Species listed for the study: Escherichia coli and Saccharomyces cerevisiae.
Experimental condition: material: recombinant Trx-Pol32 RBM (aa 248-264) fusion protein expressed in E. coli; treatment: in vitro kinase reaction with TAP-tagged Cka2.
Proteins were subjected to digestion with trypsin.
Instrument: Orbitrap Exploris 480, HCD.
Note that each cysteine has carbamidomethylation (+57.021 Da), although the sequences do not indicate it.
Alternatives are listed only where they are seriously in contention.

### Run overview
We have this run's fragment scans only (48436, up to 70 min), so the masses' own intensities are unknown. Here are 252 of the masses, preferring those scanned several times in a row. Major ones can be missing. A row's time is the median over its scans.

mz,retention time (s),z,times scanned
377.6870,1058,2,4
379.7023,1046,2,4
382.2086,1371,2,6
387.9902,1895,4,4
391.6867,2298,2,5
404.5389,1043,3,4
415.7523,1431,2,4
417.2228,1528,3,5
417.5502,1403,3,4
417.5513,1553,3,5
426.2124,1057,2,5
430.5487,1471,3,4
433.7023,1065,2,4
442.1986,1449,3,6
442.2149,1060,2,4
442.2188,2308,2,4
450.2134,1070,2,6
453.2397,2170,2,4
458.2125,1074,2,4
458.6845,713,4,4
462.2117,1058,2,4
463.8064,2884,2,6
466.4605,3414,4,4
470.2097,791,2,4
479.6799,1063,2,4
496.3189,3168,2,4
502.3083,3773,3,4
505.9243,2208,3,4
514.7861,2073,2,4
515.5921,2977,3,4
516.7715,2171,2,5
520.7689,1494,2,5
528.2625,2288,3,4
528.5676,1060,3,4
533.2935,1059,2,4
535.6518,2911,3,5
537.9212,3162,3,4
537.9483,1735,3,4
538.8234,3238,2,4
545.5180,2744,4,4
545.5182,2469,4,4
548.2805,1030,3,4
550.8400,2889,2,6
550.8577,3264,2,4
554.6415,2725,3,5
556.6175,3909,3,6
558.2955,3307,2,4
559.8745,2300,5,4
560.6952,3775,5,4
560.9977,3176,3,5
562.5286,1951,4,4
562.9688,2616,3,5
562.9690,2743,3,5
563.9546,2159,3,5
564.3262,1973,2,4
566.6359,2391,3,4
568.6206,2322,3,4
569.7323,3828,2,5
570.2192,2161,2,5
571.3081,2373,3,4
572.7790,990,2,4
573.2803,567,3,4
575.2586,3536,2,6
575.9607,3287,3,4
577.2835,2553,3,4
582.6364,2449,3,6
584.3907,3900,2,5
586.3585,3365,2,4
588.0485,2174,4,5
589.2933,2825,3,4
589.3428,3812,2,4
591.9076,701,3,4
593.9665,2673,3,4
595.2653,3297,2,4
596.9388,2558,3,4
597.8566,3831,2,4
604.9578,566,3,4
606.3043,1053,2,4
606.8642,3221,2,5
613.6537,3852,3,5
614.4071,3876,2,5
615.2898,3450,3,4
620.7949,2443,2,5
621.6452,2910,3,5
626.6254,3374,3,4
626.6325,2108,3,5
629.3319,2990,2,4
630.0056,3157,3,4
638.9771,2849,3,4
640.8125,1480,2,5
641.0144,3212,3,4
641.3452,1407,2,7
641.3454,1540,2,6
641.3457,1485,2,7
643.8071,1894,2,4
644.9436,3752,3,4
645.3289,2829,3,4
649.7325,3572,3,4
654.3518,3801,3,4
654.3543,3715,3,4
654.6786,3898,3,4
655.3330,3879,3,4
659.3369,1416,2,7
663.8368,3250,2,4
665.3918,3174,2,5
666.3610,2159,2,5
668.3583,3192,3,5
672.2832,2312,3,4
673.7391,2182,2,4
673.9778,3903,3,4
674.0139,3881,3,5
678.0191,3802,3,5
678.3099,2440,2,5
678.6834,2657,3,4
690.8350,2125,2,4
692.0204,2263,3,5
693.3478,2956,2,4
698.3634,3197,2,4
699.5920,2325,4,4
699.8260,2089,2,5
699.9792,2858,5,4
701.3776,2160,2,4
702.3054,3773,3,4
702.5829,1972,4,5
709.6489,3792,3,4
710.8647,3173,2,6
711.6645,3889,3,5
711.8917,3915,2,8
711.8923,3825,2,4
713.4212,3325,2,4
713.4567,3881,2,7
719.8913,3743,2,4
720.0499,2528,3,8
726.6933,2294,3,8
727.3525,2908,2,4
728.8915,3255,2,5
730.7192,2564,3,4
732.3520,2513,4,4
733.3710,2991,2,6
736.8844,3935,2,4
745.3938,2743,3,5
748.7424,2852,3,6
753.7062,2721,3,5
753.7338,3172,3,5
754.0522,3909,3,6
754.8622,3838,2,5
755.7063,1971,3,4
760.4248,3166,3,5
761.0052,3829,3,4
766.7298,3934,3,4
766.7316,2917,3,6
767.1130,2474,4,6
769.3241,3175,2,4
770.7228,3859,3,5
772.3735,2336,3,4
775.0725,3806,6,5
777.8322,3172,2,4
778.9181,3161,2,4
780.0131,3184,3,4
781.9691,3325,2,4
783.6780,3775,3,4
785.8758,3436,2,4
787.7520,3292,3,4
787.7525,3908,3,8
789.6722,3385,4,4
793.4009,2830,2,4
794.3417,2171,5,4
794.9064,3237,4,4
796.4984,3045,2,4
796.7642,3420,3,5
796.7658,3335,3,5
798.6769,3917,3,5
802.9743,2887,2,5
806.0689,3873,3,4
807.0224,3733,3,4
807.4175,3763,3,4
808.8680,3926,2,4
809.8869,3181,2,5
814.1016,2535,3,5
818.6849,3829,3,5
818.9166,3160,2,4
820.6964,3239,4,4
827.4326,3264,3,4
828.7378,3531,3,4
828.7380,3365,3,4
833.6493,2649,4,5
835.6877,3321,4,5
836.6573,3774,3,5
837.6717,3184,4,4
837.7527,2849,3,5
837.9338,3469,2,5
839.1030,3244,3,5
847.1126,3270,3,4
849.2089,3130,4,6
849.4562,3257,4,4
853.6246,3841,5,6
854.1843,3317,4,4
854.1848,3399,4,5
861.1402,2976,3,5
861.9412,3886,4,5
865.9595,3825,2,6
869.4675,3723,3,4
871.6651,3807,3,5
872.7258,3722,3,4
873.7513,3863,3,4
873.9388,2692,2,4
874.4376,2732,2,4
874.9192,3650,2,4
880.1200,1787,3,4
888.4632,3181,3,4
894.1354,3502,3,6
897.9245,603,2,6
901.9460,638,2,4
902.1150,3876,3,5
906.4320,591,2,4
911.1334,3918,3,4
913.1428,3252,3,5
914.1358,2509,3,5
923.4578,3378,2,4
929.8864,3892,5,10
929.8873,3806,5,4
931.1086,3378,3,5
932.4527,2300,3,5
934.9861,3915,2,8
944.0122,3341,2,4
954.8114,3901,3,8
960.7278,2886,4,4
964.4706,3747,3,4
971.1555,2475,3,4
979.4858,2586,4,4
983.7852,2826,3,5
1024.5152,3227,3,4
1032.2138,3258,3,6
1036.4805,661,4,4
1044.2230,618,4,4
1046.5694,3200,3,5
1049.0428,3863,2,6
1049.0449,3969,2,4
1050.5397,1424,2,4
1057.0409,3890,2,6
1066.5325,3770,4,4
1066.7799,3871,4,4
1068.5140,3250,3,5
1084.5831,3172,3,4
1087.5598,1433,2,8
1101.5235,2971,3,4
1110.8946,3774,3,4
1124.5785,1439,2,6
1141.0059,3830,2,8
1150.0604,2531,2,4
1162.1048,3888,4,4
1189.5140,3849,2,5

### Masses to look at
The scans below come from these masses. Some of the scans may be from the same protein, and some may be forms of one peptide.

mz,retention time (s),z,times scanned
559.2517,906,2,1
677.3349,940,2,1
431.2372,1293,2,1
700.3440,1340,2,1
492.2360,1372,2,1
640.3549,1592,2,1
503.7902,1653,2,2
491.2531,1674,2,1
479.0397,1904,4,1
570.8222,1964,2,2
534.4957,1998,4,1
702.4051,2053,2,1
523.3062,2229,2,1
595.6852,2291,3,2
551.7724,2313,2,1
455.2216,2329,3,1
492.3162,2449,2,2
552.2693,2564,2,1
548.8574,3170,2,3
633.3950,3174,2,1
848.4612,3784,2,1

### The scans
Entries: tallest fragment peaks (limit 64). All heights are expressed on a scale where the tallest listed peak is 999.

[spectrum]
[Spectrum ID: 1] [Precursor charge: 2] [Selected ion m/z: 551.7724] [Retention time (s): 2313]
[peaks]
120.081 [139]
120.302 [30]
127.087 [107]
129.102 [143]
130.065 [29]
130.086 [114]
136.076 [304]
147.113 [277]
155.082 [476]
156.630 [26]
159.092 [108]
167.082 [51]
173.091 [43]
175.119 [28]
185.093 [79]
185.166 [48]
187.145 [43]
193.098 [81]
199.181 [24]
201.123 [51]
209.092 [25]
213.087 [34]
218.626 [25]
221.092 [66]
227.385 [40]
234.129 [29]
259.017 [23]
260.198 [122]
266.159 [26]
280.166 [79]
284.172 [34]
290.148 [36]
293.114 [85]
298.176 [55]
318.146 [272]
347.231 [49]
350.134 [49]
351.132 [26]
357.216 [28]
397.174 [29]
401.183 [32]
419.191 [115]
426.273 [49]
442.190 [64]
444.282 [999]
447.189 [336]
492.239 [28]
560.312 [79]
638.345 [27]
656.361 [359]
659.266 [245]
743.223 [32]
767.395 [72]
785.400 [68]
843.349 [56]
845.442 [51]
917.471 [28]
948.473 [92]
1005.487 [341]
Call: PGYEPDPSIK [0.99]
Fragment assignments: {"127.087": "a2", "129.102": "y1-18", "130.086": "y1-17", "136.076": "imm(Y)", "147.113": "y1", "155.082": "b2", "167.082": "internal PS-18", "185.093": "internal PS", "193.098": "internal GY-28", "201.123": "internal SI", "213.087": "internal PD", "221.092": "internal GY", "260.198": "y2", "280.166": "internal PSI-18", "290.148": "a3", "293.114": "internal YE", "298.176": "internal PSI", "318.146": "b3", "347.231": "y3", "350.134": "internal GYE", "397.174": "internal PDPS", "419.191": "a4", "426.273": "y4-18", "444.282": "y4", "447.189": "b4", "638.345": "y6-18", "656.361": "y6", "659.266": "b6", "767.395": "y7-18", "785.400": "y7", "843.349": "b8", "948.473": "y8", "1005.487": "y9"}

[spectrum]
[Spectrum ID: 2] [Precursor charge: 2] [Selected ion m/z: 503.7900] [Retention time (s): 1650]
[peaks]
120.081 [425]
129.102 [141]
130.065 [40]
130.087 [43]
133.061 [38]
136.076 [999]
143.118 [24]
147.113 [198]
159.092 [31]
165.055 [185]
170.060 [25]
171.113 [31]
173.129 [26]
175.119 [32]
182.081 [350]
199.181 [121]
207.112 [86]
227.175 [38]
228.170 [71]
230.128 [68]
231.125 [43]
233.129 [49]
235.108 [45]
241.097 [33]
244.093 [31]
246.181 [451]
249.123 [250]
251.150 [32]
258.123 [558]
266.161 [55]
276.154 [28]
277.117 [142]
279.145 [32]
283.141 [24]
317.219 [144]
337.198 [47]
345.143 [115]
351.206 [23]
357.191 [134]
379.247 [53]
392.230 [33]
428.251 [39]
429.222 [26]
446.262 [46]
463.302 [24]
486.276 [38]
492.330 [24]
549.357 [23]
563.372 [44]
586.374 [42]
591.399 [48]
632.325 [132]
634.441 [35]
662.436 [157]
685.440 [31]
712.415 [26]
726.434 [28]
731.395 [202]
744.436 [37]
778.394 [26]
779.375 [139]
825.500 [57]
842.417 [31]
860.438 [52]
Call: KHLLVAYY [0.99]
Fragment assignments: {"136.076": "imm(Y)", "182.081": "y1", "266.161": "b2", "345.143": "y2", "379.247": "b3", "463.302": "internal HLLV", "492.330": "b4", "591.399": "b5", "634.441": "a6", "662.436": "b6", "825.500": "b7"}

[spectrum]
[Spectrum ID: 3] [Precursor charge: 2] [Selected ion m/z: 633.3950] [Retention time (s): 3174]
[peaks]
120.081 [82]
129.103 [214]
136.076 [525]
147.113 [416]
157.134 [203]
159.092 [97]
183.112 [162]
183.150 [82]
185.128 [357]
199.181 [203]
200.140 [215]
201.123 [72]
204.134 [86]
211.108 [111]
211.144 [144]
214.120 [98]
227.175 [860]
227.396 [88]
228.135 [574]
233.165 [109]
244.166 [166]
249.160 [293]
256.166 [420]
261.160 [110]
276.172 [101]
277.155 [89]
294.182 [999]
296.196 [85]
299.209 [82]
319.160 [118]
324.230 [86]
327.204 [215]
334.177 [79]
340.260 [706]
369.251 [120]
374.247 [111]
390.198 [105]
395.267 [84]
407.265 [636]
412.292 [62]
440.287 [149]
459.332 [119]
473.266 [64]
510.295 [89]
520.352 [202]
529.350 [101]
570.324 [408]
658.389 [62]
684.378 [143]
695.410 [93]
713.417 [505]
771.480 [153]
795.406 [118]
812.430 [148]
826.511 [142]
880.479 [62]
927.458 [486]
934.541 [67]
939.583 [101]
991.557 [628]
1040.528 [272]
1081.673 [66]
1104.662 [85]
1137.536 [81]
Call: LAAALLPLLAN(deam)GK [0.98]
Fragment assignments: {"129.103": "y1-18", "147.113": "y1", "157.134": "a2", "185.128": "b2", "204.134": "y2", "214.120": "internal AAA", "256.166": "b3", "299.209": "a4", "319.160": "y3", "324.230": "internal LLP", "327.204": "b4", "369.251": "internal AALL", "390.198": "y4", "395.267": "internal ALLP", "412.292": "a5", "440.287": "b5", "510.295": "internal PLLAN(deam)", "713.417": "y7", "826.511": "y8", "939.583": "y9", "1081.673": "y11"}

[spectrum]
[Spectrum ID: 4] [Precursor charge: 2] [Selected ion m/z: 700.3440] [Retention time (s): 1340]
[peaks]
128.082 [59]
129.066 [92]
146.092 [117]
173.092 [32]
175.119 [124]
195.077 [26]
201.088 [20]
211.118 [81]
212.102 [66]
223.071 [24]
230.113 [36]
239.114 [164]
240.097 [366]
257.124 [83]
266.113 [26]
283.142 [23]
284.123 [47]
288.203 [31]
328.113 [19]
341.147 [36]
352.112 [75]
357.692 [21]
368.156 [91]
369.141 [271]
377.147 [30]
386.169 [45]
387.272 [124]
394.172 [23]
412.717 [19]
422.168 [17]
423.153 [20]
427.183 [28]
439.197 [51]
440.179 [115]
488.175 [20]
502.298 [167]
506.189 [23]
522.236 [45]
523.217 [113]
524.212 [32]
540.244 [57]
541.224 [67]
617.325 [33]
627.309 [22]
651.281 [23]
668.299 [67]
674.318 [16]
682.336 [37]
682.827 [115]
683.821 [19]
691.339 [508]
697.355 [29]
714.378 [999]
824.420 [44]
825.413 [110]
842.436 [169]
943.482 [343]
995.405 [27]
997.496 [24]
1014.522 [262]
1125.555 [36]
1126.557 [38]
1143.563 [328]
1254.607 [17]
Call: QQEATQPDDVIR [0.99]
Fragment assignments: {"173.092": "internal AT", "175.119": "y1", "201.088": "internal EA", "212.102": "internal TQ-18", "230.113": "internal TQ", "239.114": "b2-18", "240.097": "b2-17", "257.124": "b2", "288.203": "y2", "328.113": "internal PDD", "341.147": "internal QPD", "357.692": "y6^2", "368.156": "b3-18", "369.141": "b3-17", "386.169": "b3", "387.272": "y3", "412.717": "y7-18^2", "427.183": "internal PDDV", "439.197": "b4-18", "440.179": "b4-17", "502.298": "y4", "540.244": "b5-18", "541.224": "b5-17", "617.325": "y5", "627.309": "y11-18^2", "668.299": "b6-18", "691.339": "prec-18^2", "697.355": "y6-17", "714.378": "y6", "824.420": "y7-18", "825.413": "y7-17", "842.436": "y7", "943.482": "y8", "995.405": "b9-18", "997.496": "y9-17", "1014.522": "y9", "1125.555": "y10-18", "1126.557": "y10-18 isotope", "1143.563": "y10", "1254.607": "y11-17"}

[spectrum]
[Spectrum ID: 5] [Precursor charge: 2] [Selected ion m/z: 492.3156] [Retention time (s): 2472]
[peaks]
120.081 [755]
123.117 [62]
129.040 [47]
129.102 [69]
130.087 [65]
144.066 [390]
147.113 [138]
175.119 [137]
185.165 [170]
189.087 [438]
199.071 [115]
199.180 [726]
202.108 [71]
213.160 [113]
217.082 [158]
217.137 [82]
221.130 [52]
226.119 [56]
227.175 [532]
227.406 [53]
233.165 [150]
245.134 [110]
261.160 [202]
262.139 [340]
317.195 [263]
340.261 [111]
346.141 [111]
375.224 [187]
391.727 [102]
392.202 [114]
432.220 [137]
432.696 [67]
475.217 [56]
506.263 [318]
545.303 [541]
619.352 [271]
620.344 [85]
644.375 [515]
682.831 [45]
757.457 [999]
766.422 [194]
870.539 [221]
Call: ILLVLDAAR [0.99]
Fragment assignments: {"175.119": "y1", "185.165": "internal LV-28", "199.180": "a2", "213.160": "internal LV", "227.175": "b2", "317.195": "y3", "340.261": "b3", "432.220": "y4", "545.303": "y5", "644.375": "y6", "757.457": "y7", "870.539": "y8"}

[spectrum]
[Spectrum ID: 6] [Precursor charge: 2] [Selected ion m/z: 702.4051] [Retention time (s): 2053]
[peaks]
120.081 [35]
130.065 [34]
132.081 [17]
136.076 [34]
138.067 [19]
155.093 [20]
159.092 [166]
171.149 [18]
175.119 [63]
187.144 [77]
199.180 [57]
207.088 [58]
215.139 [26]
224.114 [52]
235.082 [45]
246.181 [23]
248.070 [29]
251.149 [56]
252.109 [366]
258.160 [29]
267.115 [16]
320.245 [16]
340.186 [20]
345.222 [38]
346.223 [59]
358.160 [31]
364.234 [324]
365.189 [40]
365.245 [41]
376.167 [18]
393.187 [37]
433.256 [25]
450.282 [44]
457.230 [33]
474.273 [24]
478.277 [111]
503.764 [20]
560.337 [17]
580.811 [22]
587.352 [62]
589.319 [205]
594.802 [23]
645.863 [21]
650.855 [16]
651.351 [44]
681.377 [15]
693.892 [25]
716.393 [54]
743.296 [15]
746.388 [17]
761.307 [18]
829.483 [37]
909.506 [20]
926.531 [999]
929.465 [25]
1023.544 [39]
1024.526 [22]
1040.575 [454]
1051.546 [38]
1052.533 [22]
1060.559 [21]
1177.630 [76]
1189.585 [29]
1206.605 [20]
Call: LLHNPLEIEVAR [0.99]
Fragment assignments: {"175.119": "y1", "199.180": "a2", "224.114": "internal HN-28", "251.149": "internal LH", "252.109": "internal HN", "340.186": "internal PLE", "345.222": "y3", "346.223": "b3-18", "364.234": "b3", "450.282": "a4", "478.277": "b4", "580.811": "y10-17^2", "587.352": "y5", "589.319": "y10^2", "645.863": "y11^2", "693.892": "prec-17^2", "716.393": "y6", "829.483": "y7", "909.506": "y8-17", "926.531": "y8", "1023.544": "y9-17", "1040.575": "y9", "1177.630": "y10"}

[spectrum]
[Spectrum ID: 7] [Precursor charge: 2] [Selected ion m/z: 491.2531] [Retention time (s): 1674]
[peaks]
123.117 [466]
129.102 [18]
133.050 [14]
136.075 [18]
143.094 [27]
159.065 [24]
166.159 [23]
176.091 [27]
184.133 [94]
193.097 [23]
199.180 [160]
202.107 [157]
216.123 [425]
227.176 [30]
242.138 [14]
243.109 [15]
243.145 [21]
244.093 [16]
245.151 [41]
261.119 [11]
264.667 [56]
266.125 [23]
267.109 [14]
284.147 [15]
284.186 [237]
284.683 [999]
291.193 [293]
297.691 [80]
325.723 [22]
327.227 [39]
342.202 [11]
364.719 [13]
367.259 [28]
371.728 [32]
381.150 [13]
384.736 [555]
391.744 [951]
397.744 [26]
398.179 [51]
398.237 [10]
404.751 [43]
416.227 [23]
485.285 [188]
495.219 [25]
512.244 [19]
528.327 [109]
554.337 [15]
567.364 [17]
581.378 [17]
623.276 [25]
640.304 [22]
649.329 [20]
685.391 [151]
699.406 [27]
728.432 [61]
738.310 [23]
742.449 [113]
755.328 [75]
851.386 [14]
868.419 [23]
Call: LLDLEHQN [0.80]; alternatively other [0.20]
Fragment assignments: {"199.180": "a2", "227.176": "b2", "243.109": "y2-18", "244.093": "y2-17", "261.119": "y2", "342.202": "b3", "381.150": "y3-17", "398.179": "y3", "416.227": "b7-18^2", "623.276": "y5-17", "640.304": "y5", "738.310": "y6-17", "755.328": "y6", "851.386": "y7-17", "868.419": "y7"}

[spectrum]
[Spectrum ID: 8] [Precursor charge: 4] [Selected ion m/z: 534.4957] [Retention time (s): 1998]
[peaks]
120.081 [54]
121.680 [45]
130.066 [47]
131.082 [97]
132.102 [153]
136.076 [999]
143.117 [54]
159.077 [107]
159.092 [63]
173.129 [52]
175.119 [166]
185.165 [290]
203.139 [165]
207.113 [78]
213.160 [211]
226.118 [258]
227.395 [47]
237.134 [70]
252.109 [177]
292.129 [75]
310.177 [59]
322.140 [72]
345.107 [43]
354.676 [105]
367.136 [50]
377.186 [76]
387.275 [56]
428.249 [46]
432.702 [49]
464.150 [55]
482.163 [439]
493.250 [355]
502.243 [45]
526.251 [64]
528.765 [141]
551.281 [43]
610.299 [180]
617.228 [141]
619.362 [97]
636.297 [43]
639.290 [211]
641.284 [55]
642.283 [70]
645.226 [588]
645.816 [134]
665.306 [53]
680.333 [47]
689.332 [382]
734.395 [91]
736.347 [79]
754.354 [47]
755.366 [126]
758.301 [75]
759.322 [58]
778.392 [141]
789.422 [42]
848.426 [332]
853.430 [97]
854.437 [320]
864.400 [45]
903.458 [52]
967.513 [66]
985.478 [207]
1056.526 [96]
Call: HNDDYLSAYAHNDTMLVR [0.99]
Fragment assignments: {"131.082": "internal SA-28", "136.076": "imm(Y)", "159.077": "internal SA", "175.119": "y1", "185.165": "internal LV-28", "213.160": "internal LV", "252.109": "b2", "322.140": "internal SAY", "345.107": "internal NDD", "367.136": "b3", "387.275": "y3", "464.150": "b4-18", "482.163": "b4", "493.250": "y8^2", "528.765": "y9^2", "610.299": "y10^2", "617.228": "a5", "619.362": "y5", "645.226": "b5", "645.816": "y11^2", "680.333": "y12-18^2", "689.332": "y12^2", "848.426": "y7", "985.478": "y8", "1056.526": "y9"}

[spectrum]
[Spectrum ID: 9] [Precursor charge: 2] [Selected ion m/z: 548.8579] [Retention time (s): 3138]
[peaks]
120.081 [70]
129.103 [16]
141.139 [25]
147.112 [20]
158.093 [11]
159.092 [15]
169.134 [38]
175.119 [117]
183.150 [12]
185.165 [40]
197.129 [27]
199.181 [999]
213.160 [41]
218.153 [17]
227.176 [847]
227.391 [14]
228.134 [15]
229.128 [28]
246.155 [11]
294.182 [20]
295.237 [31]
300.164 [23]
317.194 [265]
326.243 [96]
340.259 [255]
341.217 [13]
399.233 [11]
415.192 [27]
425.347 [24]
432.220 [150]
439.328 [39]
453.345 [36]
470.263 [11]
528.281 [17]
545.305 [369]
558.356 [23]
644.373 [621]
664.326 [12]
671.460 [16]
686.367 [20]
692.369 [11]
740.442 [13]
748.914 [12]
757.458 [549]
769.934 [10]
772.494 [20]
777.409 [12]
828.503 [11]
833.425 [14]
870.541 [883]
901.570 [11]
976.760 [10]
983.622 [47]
Relative to scan 5, the neutral mass is about 113.08 Da heavier. Shared peaks include scan 5's b3, y1, y3, y4, y5, y6, y7 and y8.
Call: LILLVLDAAR [0.99]
Fragment assignments: {"158.093": "y1-17", "175.119": "y1", "185.165": "internal LV-28", "199.181": "a2", "213.160": "internal LV", "227.176": "b2", "229.128": "y2-17", "246.155": "y2", "300.164": "y3-17", "317.194": "y3", "326.243": "internal LLV", "340.259": "b3", "415.192": "y4-17", "425.347": "a4", "432.220": "y4", "439.328": "internal ILLV", "453.345": "b4", "528.281": "y5-17", "545.305": "y5", "644.373": "y6", "757.458": "y7", "870.541": "y8", "983.622": "y9"}

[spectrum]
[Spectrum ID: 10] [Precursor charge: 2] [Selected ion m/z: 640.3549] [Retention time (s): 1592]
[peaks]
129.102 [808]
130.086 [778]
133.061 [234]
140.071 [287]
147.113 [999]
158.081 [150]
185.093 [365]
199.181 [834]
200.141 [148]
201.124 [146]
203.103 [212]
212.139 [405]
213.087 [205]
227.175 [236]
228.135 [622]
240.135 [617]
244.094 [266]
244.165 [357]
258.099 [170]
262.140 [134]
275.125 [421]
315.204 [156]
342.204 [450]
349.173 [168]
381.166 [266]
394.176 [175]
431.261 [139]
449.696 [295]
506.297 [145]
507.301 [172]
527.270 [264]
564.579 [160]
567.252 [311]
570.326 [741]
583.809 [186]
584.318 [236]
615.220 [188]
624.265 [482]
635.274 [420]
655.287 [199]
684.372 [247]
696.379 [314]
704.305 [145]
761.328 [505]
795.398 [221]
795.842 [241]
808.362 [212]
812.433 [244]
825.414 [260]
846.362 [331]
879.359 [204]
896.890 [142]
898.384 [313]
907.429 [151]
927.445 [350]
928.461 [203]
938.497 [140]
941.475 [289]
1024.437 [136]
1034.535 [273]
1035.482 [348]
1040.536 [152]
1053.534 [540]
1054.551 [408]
Call: LLDLEHQNAVK [0.99]
Fragment assignments: {"129.102": "y1-18", "130.086": "y1-17", "147.113": "y1", "199.181": "a2", "227.175": "b2", "342.204": "b3", "431.261": "y4", "527.270": "y9^2", "583.809": "y10^2", "584.318": "b5", "696.379": "y6", "825.414": "y7", "938.497": "y8", "1034.535": "b9", "1053.534": "y9"}

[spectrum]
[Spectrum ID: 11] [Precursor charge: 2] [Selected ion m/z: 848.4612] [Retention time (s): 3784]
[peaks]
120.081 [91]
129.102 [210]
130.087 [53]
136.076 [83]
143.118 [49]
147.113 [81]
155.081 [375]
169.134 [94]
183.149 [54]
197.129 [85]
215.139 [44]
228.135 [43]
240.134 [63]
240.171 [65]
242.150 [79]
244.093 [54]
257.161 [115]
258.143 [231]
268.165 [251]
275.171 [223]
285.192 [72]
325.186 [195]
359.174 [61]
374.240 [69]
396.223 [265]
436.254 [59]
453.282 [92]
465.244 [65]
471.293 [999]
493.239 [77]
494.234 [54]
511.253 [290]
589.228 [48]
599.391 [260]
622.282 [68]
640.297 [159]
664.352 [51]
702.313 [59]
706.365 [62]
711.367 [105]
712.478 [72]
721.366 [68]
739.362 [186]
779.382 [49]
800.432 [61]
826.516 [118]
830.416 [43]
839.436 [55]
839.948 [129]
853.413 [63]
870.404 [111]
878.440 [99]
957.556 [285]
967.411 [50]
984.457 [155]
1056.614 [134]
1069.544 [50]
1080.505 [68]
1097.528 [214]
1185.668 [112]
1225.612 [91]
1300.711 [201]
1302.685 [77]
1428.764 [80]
Call: PGLQDEVMNIKPVQK [0.99]
Fragment assignments: {"129.102": "y1-18", "130.087": "y1-17", "147.113": "y1", "155.081": "b2", "169.134": "internal PV-28", "197.129": "internal PV", "228.135": "internal NI", "240.171": "a3", "242.150": "internal LQ", "244.093": "internal QD", "257.161": "y2-18", "258.143": "y2-17", "268.165": "b3", "275.171": "y2", "325.186": "internal PVQ", "359.174": "internal MNI", "374.240": "y3", "396.223": "b4", "453.282": "y4-18", "471.293": "y4", "493.239": "b5-18", "511.253": "b5", "599.391": "y5", "622.282": "b6-18", "640.297": "b6", "706.365": "y12-17^2", "711.367": "b13^2", "712.478": "y6", "739.362": "b7", "826.516": "y7", "839.948": "prec-17^2", "870.404": "b8", "957.556": "y8", "967.411": "b9-17", "984.457": "b9", "1056.614": "y9", "1080.505": "b10-17", "1097.528": "b10", "1185.668": "y10", "1225.612": "b11", "1300.711": "y11", "1428.764": "y12"}

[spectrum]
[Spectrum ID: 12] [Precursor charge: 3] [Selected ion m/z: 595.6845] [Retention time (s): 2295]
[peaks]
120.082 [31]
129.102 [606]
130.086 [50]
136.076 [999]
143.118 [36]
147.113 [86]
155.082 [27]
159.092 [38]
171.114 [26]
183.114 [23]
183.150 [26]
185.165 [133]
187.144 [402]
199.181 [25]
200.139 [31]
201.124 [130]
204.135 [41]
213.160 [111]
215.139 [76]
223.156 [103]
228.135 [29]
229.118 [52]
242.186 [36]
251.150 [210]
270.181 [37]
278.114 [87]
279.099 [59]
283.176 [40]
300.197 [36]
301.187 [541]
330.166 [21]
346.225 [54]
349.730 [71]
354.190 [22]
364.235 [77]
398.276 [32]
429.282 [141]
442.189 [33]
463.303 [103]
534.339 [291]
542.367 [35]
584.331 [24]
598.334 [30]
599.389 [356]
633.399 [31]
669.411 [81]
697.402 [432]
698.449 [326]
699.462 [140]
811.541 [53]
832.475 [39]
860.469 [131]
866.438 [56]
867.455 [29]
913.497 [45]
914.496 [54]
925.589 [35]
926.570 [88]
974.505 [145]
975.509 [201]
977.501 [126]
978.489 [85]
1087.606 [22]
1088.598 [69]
Call: HLLVAYYNLVGIKPGK [0.99]
Fragment assignments: {"129.102": "y1-18", "130.086": "y1-17", "136.076": "imm(Y)", "143.118": "internal VA-28", "147.113": "y1", "155.082": "internal PG", "171.114": "internal VA", "185.165": "internal LV-28", "200.139": "internal NL-28", "204.135": "y2", "213.160": "internal LV", "223.156": "a2", "228.135": "internal NL", "242.186": "internal IK", "251.150": "b2", "270.181": "internal LVG", "278.114": "internal YN", "283.176": "y3-18", "300.197": "y6^2", "301.187": "y3", "346.225": "b3-18", "349.730": "y7^2", "364.235": "b3", "398.276": "internal VGIK", "429.282": "y4", "463.303": "b4", "534.339": "b5", "542.367": "y5", "599.389": "y6", "669.411": "a6", "697.402": "b6", "698.449": "y7", "811.541": "y8", "832.475": "a7", "860.469": "b7", "925.589": "y9", "974.505": "b8", "1087.606": "b9"}

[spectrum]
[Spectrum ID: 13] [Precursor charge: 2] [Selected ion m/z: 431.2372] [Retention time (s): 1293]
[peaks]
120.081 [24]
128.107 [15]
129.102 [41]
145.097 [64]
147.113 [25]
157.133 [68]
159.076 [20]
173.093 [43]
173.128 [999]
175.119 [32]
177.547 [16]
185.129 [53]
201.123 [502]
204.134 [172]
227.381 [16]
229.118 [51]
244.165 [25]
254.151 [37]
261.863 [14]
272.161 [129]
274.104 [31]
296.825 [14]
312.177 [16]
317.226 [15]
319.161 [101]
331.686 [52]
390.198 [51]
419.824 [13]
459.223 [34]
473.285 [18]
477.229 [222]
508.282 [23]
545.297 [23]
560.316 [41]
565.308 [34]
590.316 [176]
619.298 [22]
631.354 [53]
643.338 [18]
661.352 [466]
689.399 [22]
Call: SLALSADGK [0.99]
Fragment assignments: {"129.102": "y1-18", "147.113": "y1", "157.133": "internal LA-28", "159.076": "internal SA", "173.128": "a2", "185.129": "internal LA", "201.123": "b2", "204.134": "y2", "244.165": "a3", "254.151": "b3-18", "272.161": "b3", "274.104": "internal SAD", "319.161": "y3", "390.198": "y4", "459.223": "y5-18", "477.229": "y5", "590.316": "y6", "643.338": "y7-18", "661.352": "y7"}

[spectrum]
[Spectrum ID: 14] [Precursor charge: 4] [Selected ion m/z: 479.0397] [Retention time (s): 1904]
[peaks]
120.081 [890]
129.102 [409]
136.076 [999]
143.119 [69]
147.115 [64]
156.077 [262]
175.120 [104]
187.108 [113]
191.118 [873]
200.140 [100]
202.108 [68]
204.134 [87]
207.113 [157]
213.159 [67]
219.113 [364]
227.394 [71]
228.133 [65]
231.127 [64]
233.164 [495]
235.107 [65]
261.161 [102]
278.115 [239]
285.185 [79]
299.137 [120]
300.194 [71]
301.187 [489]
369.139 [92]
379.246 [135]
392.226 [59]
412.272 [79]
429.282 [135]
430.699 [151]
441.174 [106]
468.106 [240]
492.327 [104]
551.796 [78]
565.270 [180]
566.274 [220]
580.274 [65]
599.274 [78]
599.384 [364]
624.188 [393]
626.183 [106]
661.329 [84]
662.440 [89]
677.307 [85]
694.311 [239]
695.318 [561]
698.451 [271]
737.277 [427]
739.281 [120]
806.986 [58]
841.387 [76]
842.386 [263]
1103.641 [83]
Against scan 12, this peptide measures about 128.10 Da heavier. The peaks in common include that scan's y1, y2, y3, y4, y6, y6^2 and y7. Shifted by that mass: scan 12's b2 to 379.246 (b3 here), b3 to 492.327 (b4 here), b5 to 662.440 (b6 here).
Call: KHLLVAYYNLVGIKPGK [0.99]
Fragment assignments: {"129.102": "y1-18", "136.076": "imm(Y)", "147.115": "y1", "187.108": "y2-17", "204.134": "y2", "300.194": "y6^2", "301.187": "y3", "379.246": "b3", "429.282": "y4", "441.174": "internal YYN", "492.327": "b4", "551.796": "b9^2", "599.384": "y6", "662.440": "b6", "698.451": "y7", "806.986": "b14^2"}

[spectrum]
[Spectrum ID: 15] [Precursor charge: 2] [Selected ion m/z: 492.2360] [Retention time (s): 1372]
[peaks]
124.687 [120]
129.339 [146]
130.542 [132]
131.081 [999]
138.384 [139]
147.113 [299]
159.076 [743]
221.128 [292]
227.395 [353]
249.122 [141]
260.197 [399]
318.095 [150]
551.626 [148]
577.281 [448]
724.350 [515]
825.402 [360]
Call: SATFSDDIK [0.99]
Fragment assignments: {"131.081": "a2", "147.113": "y1", "159.076": "b2", "221.128": "internal TF-28", "249.122": "internal TF", "260.197": "y2", "318.095": "internal SDD", "577.281": "y5", "724.350": "y6", "825.402": "y7"}

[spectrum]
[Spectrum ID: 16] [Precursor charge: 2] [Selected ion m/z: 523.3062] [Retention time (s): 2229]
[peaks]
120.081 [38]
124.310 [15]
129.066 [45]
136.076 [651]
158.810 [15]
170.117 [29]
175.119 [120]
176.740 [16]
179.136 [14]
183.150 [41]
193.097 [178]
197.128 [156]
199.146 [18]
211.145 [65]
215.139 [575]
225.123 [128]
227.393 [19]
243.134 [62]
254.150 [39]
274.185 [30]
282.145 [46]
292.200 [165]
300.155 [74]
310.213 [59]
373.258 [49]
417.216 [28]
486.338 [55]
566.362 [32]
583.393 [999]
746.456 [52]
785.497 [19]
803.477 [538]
Call: EIGYPLVVR [0.99]
Fragment assignments: {"136.076": "imm(Y)", "175.119": "y1", "183.150": "internal PL-28", "199.146": "internal VV", "211.145": "internal PL", "215.139": "a2", "225.123": "b2-18", "243.134": "b2", "274.185": "y2", "282.145": "b3-18", "292.200": "y5^2", "300.155": "b3", "310.213": "internal PLV", "373.258": "y3", "486.338": "y4", "566.362": "y5-17", "583.393": "y5", "746.456": "y6", "803.477": "y7"}

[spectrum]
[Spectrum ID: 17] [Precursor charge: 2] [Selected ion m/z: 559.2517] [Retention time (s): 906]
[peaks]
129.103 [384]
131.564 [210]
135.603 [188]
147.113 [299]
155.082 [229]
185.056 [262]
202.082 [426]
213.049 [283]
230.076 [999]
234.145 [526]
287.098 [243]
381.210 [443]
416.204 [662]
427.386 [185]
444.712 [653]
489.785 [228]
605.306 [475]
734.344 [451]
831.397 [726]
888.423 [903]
Call: NDGPESHFSK [0.99]
Fragment assignments: {"129.103": "y1-18", "147.113": "y1", "155.082": "internal GP", "202.082": "a2", "213.049": "b2-17", "230.076": "b2", "234.145": "y2", "287.098": "b3", "381.210": "y3", "416.204": "y7^2", "444.712": "y8^2", "605.306": "y5", "734.344": "y6", "831.397": "y7", "888.423": "y8"}

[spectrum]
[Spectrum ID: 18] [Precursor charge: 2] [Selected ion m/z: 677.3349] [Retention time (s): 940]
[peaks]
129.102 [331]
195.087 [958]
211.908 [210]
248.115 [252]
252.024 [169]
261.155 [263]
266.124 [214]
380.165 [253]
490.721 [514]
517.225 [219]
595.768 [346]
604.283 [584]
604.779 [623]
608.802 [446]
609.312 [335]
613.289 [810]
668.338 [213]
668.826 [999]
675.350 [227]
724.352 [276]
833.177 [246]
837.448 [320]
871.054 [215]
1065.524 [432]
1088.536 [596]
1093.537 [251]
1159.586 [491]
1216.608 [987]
Call: HGANHLAEQLNK with a sodium ion in place of a proton (+21.982 Da); the site is not settled [0.90]
Fragment assignments: {"129.102": "y1-18", "195.087": "b2", "248.115": "b3-18", "261.155": "y2", "266.124": "b3", "380.165": "b4", "490.721": "b9^2", "517.225": "b5", "595.768": "b11-17^2", "604.283": "b11^2", "604.779": "b11^2 isotope", "608.802": "y11^2", "613.289": "b6-17", "668.338": "prec-18^2", "668.826": "prec-17^2", "724.352": "y6", "837.448": "y7", "1088.536": "y9", "1159.586": "y10", "1216.608": "y11"}

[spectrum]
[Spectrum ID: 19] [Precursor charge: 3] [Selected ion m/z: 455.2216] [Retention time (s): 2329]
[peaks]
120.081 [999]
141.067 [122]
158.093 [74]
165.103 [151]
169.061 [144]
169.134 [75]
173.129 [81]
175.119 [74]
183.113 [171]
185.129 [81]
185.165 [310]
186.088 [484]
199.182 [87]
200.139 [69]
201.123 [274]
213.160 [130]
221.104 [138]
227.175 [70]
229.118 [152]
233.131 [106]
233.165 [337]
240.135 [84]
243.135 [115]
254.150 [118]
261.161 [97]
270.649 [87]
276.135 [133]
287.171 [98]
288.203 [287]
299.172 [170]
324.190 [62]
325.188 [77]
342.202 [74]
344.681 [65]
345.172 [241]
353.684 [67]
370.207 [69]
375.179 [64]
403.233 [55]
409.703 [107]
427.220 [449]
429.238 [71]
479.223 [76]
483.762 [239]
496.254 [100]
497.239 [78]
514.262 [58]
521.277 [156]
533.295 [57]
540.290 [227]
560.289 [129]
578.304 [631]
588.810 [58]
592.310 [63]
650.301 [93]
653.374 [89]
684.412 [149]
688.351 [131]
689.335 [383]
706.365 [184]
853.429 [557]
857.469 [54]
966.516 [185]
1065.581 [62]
Call: MLDM(ox)GFIHDIR [0.70]; alternatively M(ox)LDMGFIHDIR [0.25]
Fragment assignments, assuming the first: {"120.081": "imm(F)", "158.093": "y1-17", "175.119": "y1", "270.649": "y4^2", "288.203": "y2", "403.233": "y3", "429.238": "y7^2", "540.290": "y4", "653.374": "y5", "857.469": "y7"}

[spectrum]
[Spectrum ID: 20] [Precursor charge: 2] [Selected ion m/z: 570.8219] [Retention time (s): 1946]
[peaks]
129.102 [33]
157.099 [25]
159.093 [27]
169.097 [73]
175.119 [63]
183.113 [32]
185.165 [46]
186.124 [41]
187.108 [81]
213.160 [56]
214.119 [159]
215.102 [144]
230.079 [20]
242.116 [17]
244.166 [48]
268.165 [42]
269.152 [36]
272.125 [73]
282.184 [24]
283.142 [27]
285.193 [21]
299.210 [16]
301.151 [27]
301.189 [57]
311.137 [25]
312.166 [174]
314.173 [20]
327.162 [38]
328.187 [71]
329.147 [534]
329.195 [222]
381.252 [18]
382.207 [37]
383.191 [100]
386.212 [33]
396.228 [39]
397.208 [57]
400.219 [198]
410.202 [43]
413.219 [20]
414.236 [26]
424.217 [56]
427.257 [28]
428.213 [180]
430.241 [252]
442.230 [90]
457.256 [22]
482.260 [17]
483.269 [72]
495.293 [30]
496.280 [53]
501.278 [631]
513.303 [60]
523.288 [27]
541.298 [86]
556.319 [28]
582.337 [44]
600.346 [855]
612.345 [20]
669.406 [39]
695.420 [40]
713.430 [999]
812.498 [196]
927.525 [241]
Call: GGVDVLVATPGR [0.99]
Fragment assignments: {"129.102": "internal GV-28", "157.099": "internal GV", "175.119": "y1", "185.165": "internal VL-28", "186.124": "a3", "187.108": "internal VD-28", "213.160": "internal VL", "214.119": "b3", "215.102": "internal VD", "272.125": "internal GVD", "301.151": "a4", "311.137": "b4-18", "312.166": "y3-17", "314.173": "internal VDV", "328.187": "internal DVL", "329.147": "b4", "329.195": "y3", "400.219": "a5", "410.202": "b5-18", "427.257": "internal VDVL", "428.213": "b5", "430.241": "y4", "483.269": "y5-18", "501.278": "y5", "513.303": "a6", "523.288": "b6-18", "541.298": "b6", "582.337": "y6-18", "600.346": "y6", "695.420": "y7-18", "713.430": "y7", "812.498": "y8", "927.525": "y9"}

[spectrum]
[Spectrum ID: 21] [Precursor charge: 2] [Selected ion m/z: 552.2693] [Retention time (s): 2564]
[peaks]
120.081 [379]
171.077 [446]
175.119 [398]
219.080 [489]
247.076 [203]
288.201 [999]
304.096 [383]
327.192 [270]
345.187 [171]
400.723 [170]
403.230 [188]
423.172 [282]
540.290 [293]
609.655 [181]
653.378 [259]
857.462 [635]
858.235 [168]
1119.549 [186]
Call: DMGFIHDIR [0.99]
Fragment assignments: {"120.081": "imm(F)", "175.119": "y1", "219.080": "a2", "247.076": "b2", "288.201": "y2", "304.096": "b3", "327.192": "y5^2", "400.723": "y6^2", "403.230": "y3", "540.290": "y4", "653.378": "y5", "857.462": "y7"}

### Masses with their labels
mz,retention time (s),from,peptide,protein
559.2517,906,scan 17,NDGPESHFSK,mraY
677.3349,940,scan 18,HGANHLAEQLNK with a sodium ion in place of a proton (+21.982 Da) (unlocalised),rhlE
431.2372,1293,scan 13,SLALSADGK,yncE
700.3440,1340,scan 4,QQEATQPDDVIR,yncE
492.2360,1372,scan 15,SATFSDDIK,rhlE
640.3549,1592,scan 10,LLDLEHQNAVK,rhlE
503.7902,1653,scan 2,KHLLVAYY,rsd
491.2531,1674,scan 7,LLDLEHQN (uncertain),"rhlE, if the peptide is right"
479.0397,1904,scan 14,KHLLVAYYNLVGIKPGK,rsd
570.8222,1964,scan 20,GGVDVLVATPGR,rhlE
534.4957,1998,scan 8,HNDDYLSAYAHNDTMLVR,nlpD
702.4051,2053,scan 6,LLHNPLEIEVAR,rhlE
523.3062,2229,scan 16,EIGYPLVVR,carB
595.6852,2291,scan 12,HLLVAYYNLVGIKPGK,rsd
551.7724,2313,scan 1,PGYEPDPSIK,rhlE
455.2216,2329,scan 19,MLDM(ox)GFIHDIR (site uncertain),rhlE
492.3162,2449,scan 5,ILLVLDAAR,rsd
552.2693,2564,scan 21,DMGFIHDIR,rhlE
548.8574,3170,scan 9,LILLVLDAAR,rsd
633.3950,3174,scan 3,LAAALLPLLAN(deam)GK,lpxB
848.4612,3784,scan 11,PGLQDEVMNIKPVQK,RPS2

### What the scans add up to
- Scans 1, 6, 10, 15, 18, 19, 20 and 21: 8 peptides of ATP-dependent RNA helicase RhlE (rhlE, P25888). These scans cover residues 124-146, 161-171, 187-195, 201-212, 256-267 and 374-383 of its 454 residues. Scan 7 may belong here too.
- Scans 2, 5, 9, 12 and 14: 5 peptides of Regulator of sigma D (rsd, P0AFX5). These scans cover residues 27-43 and 144-153 of its 158 residues.
- Scans 4 and 13: 2 peptides of Uncharacterized protein YncE (yncE, Q8X9X2). These scans cover residues 318-326 and 339-350 of its 353 residues.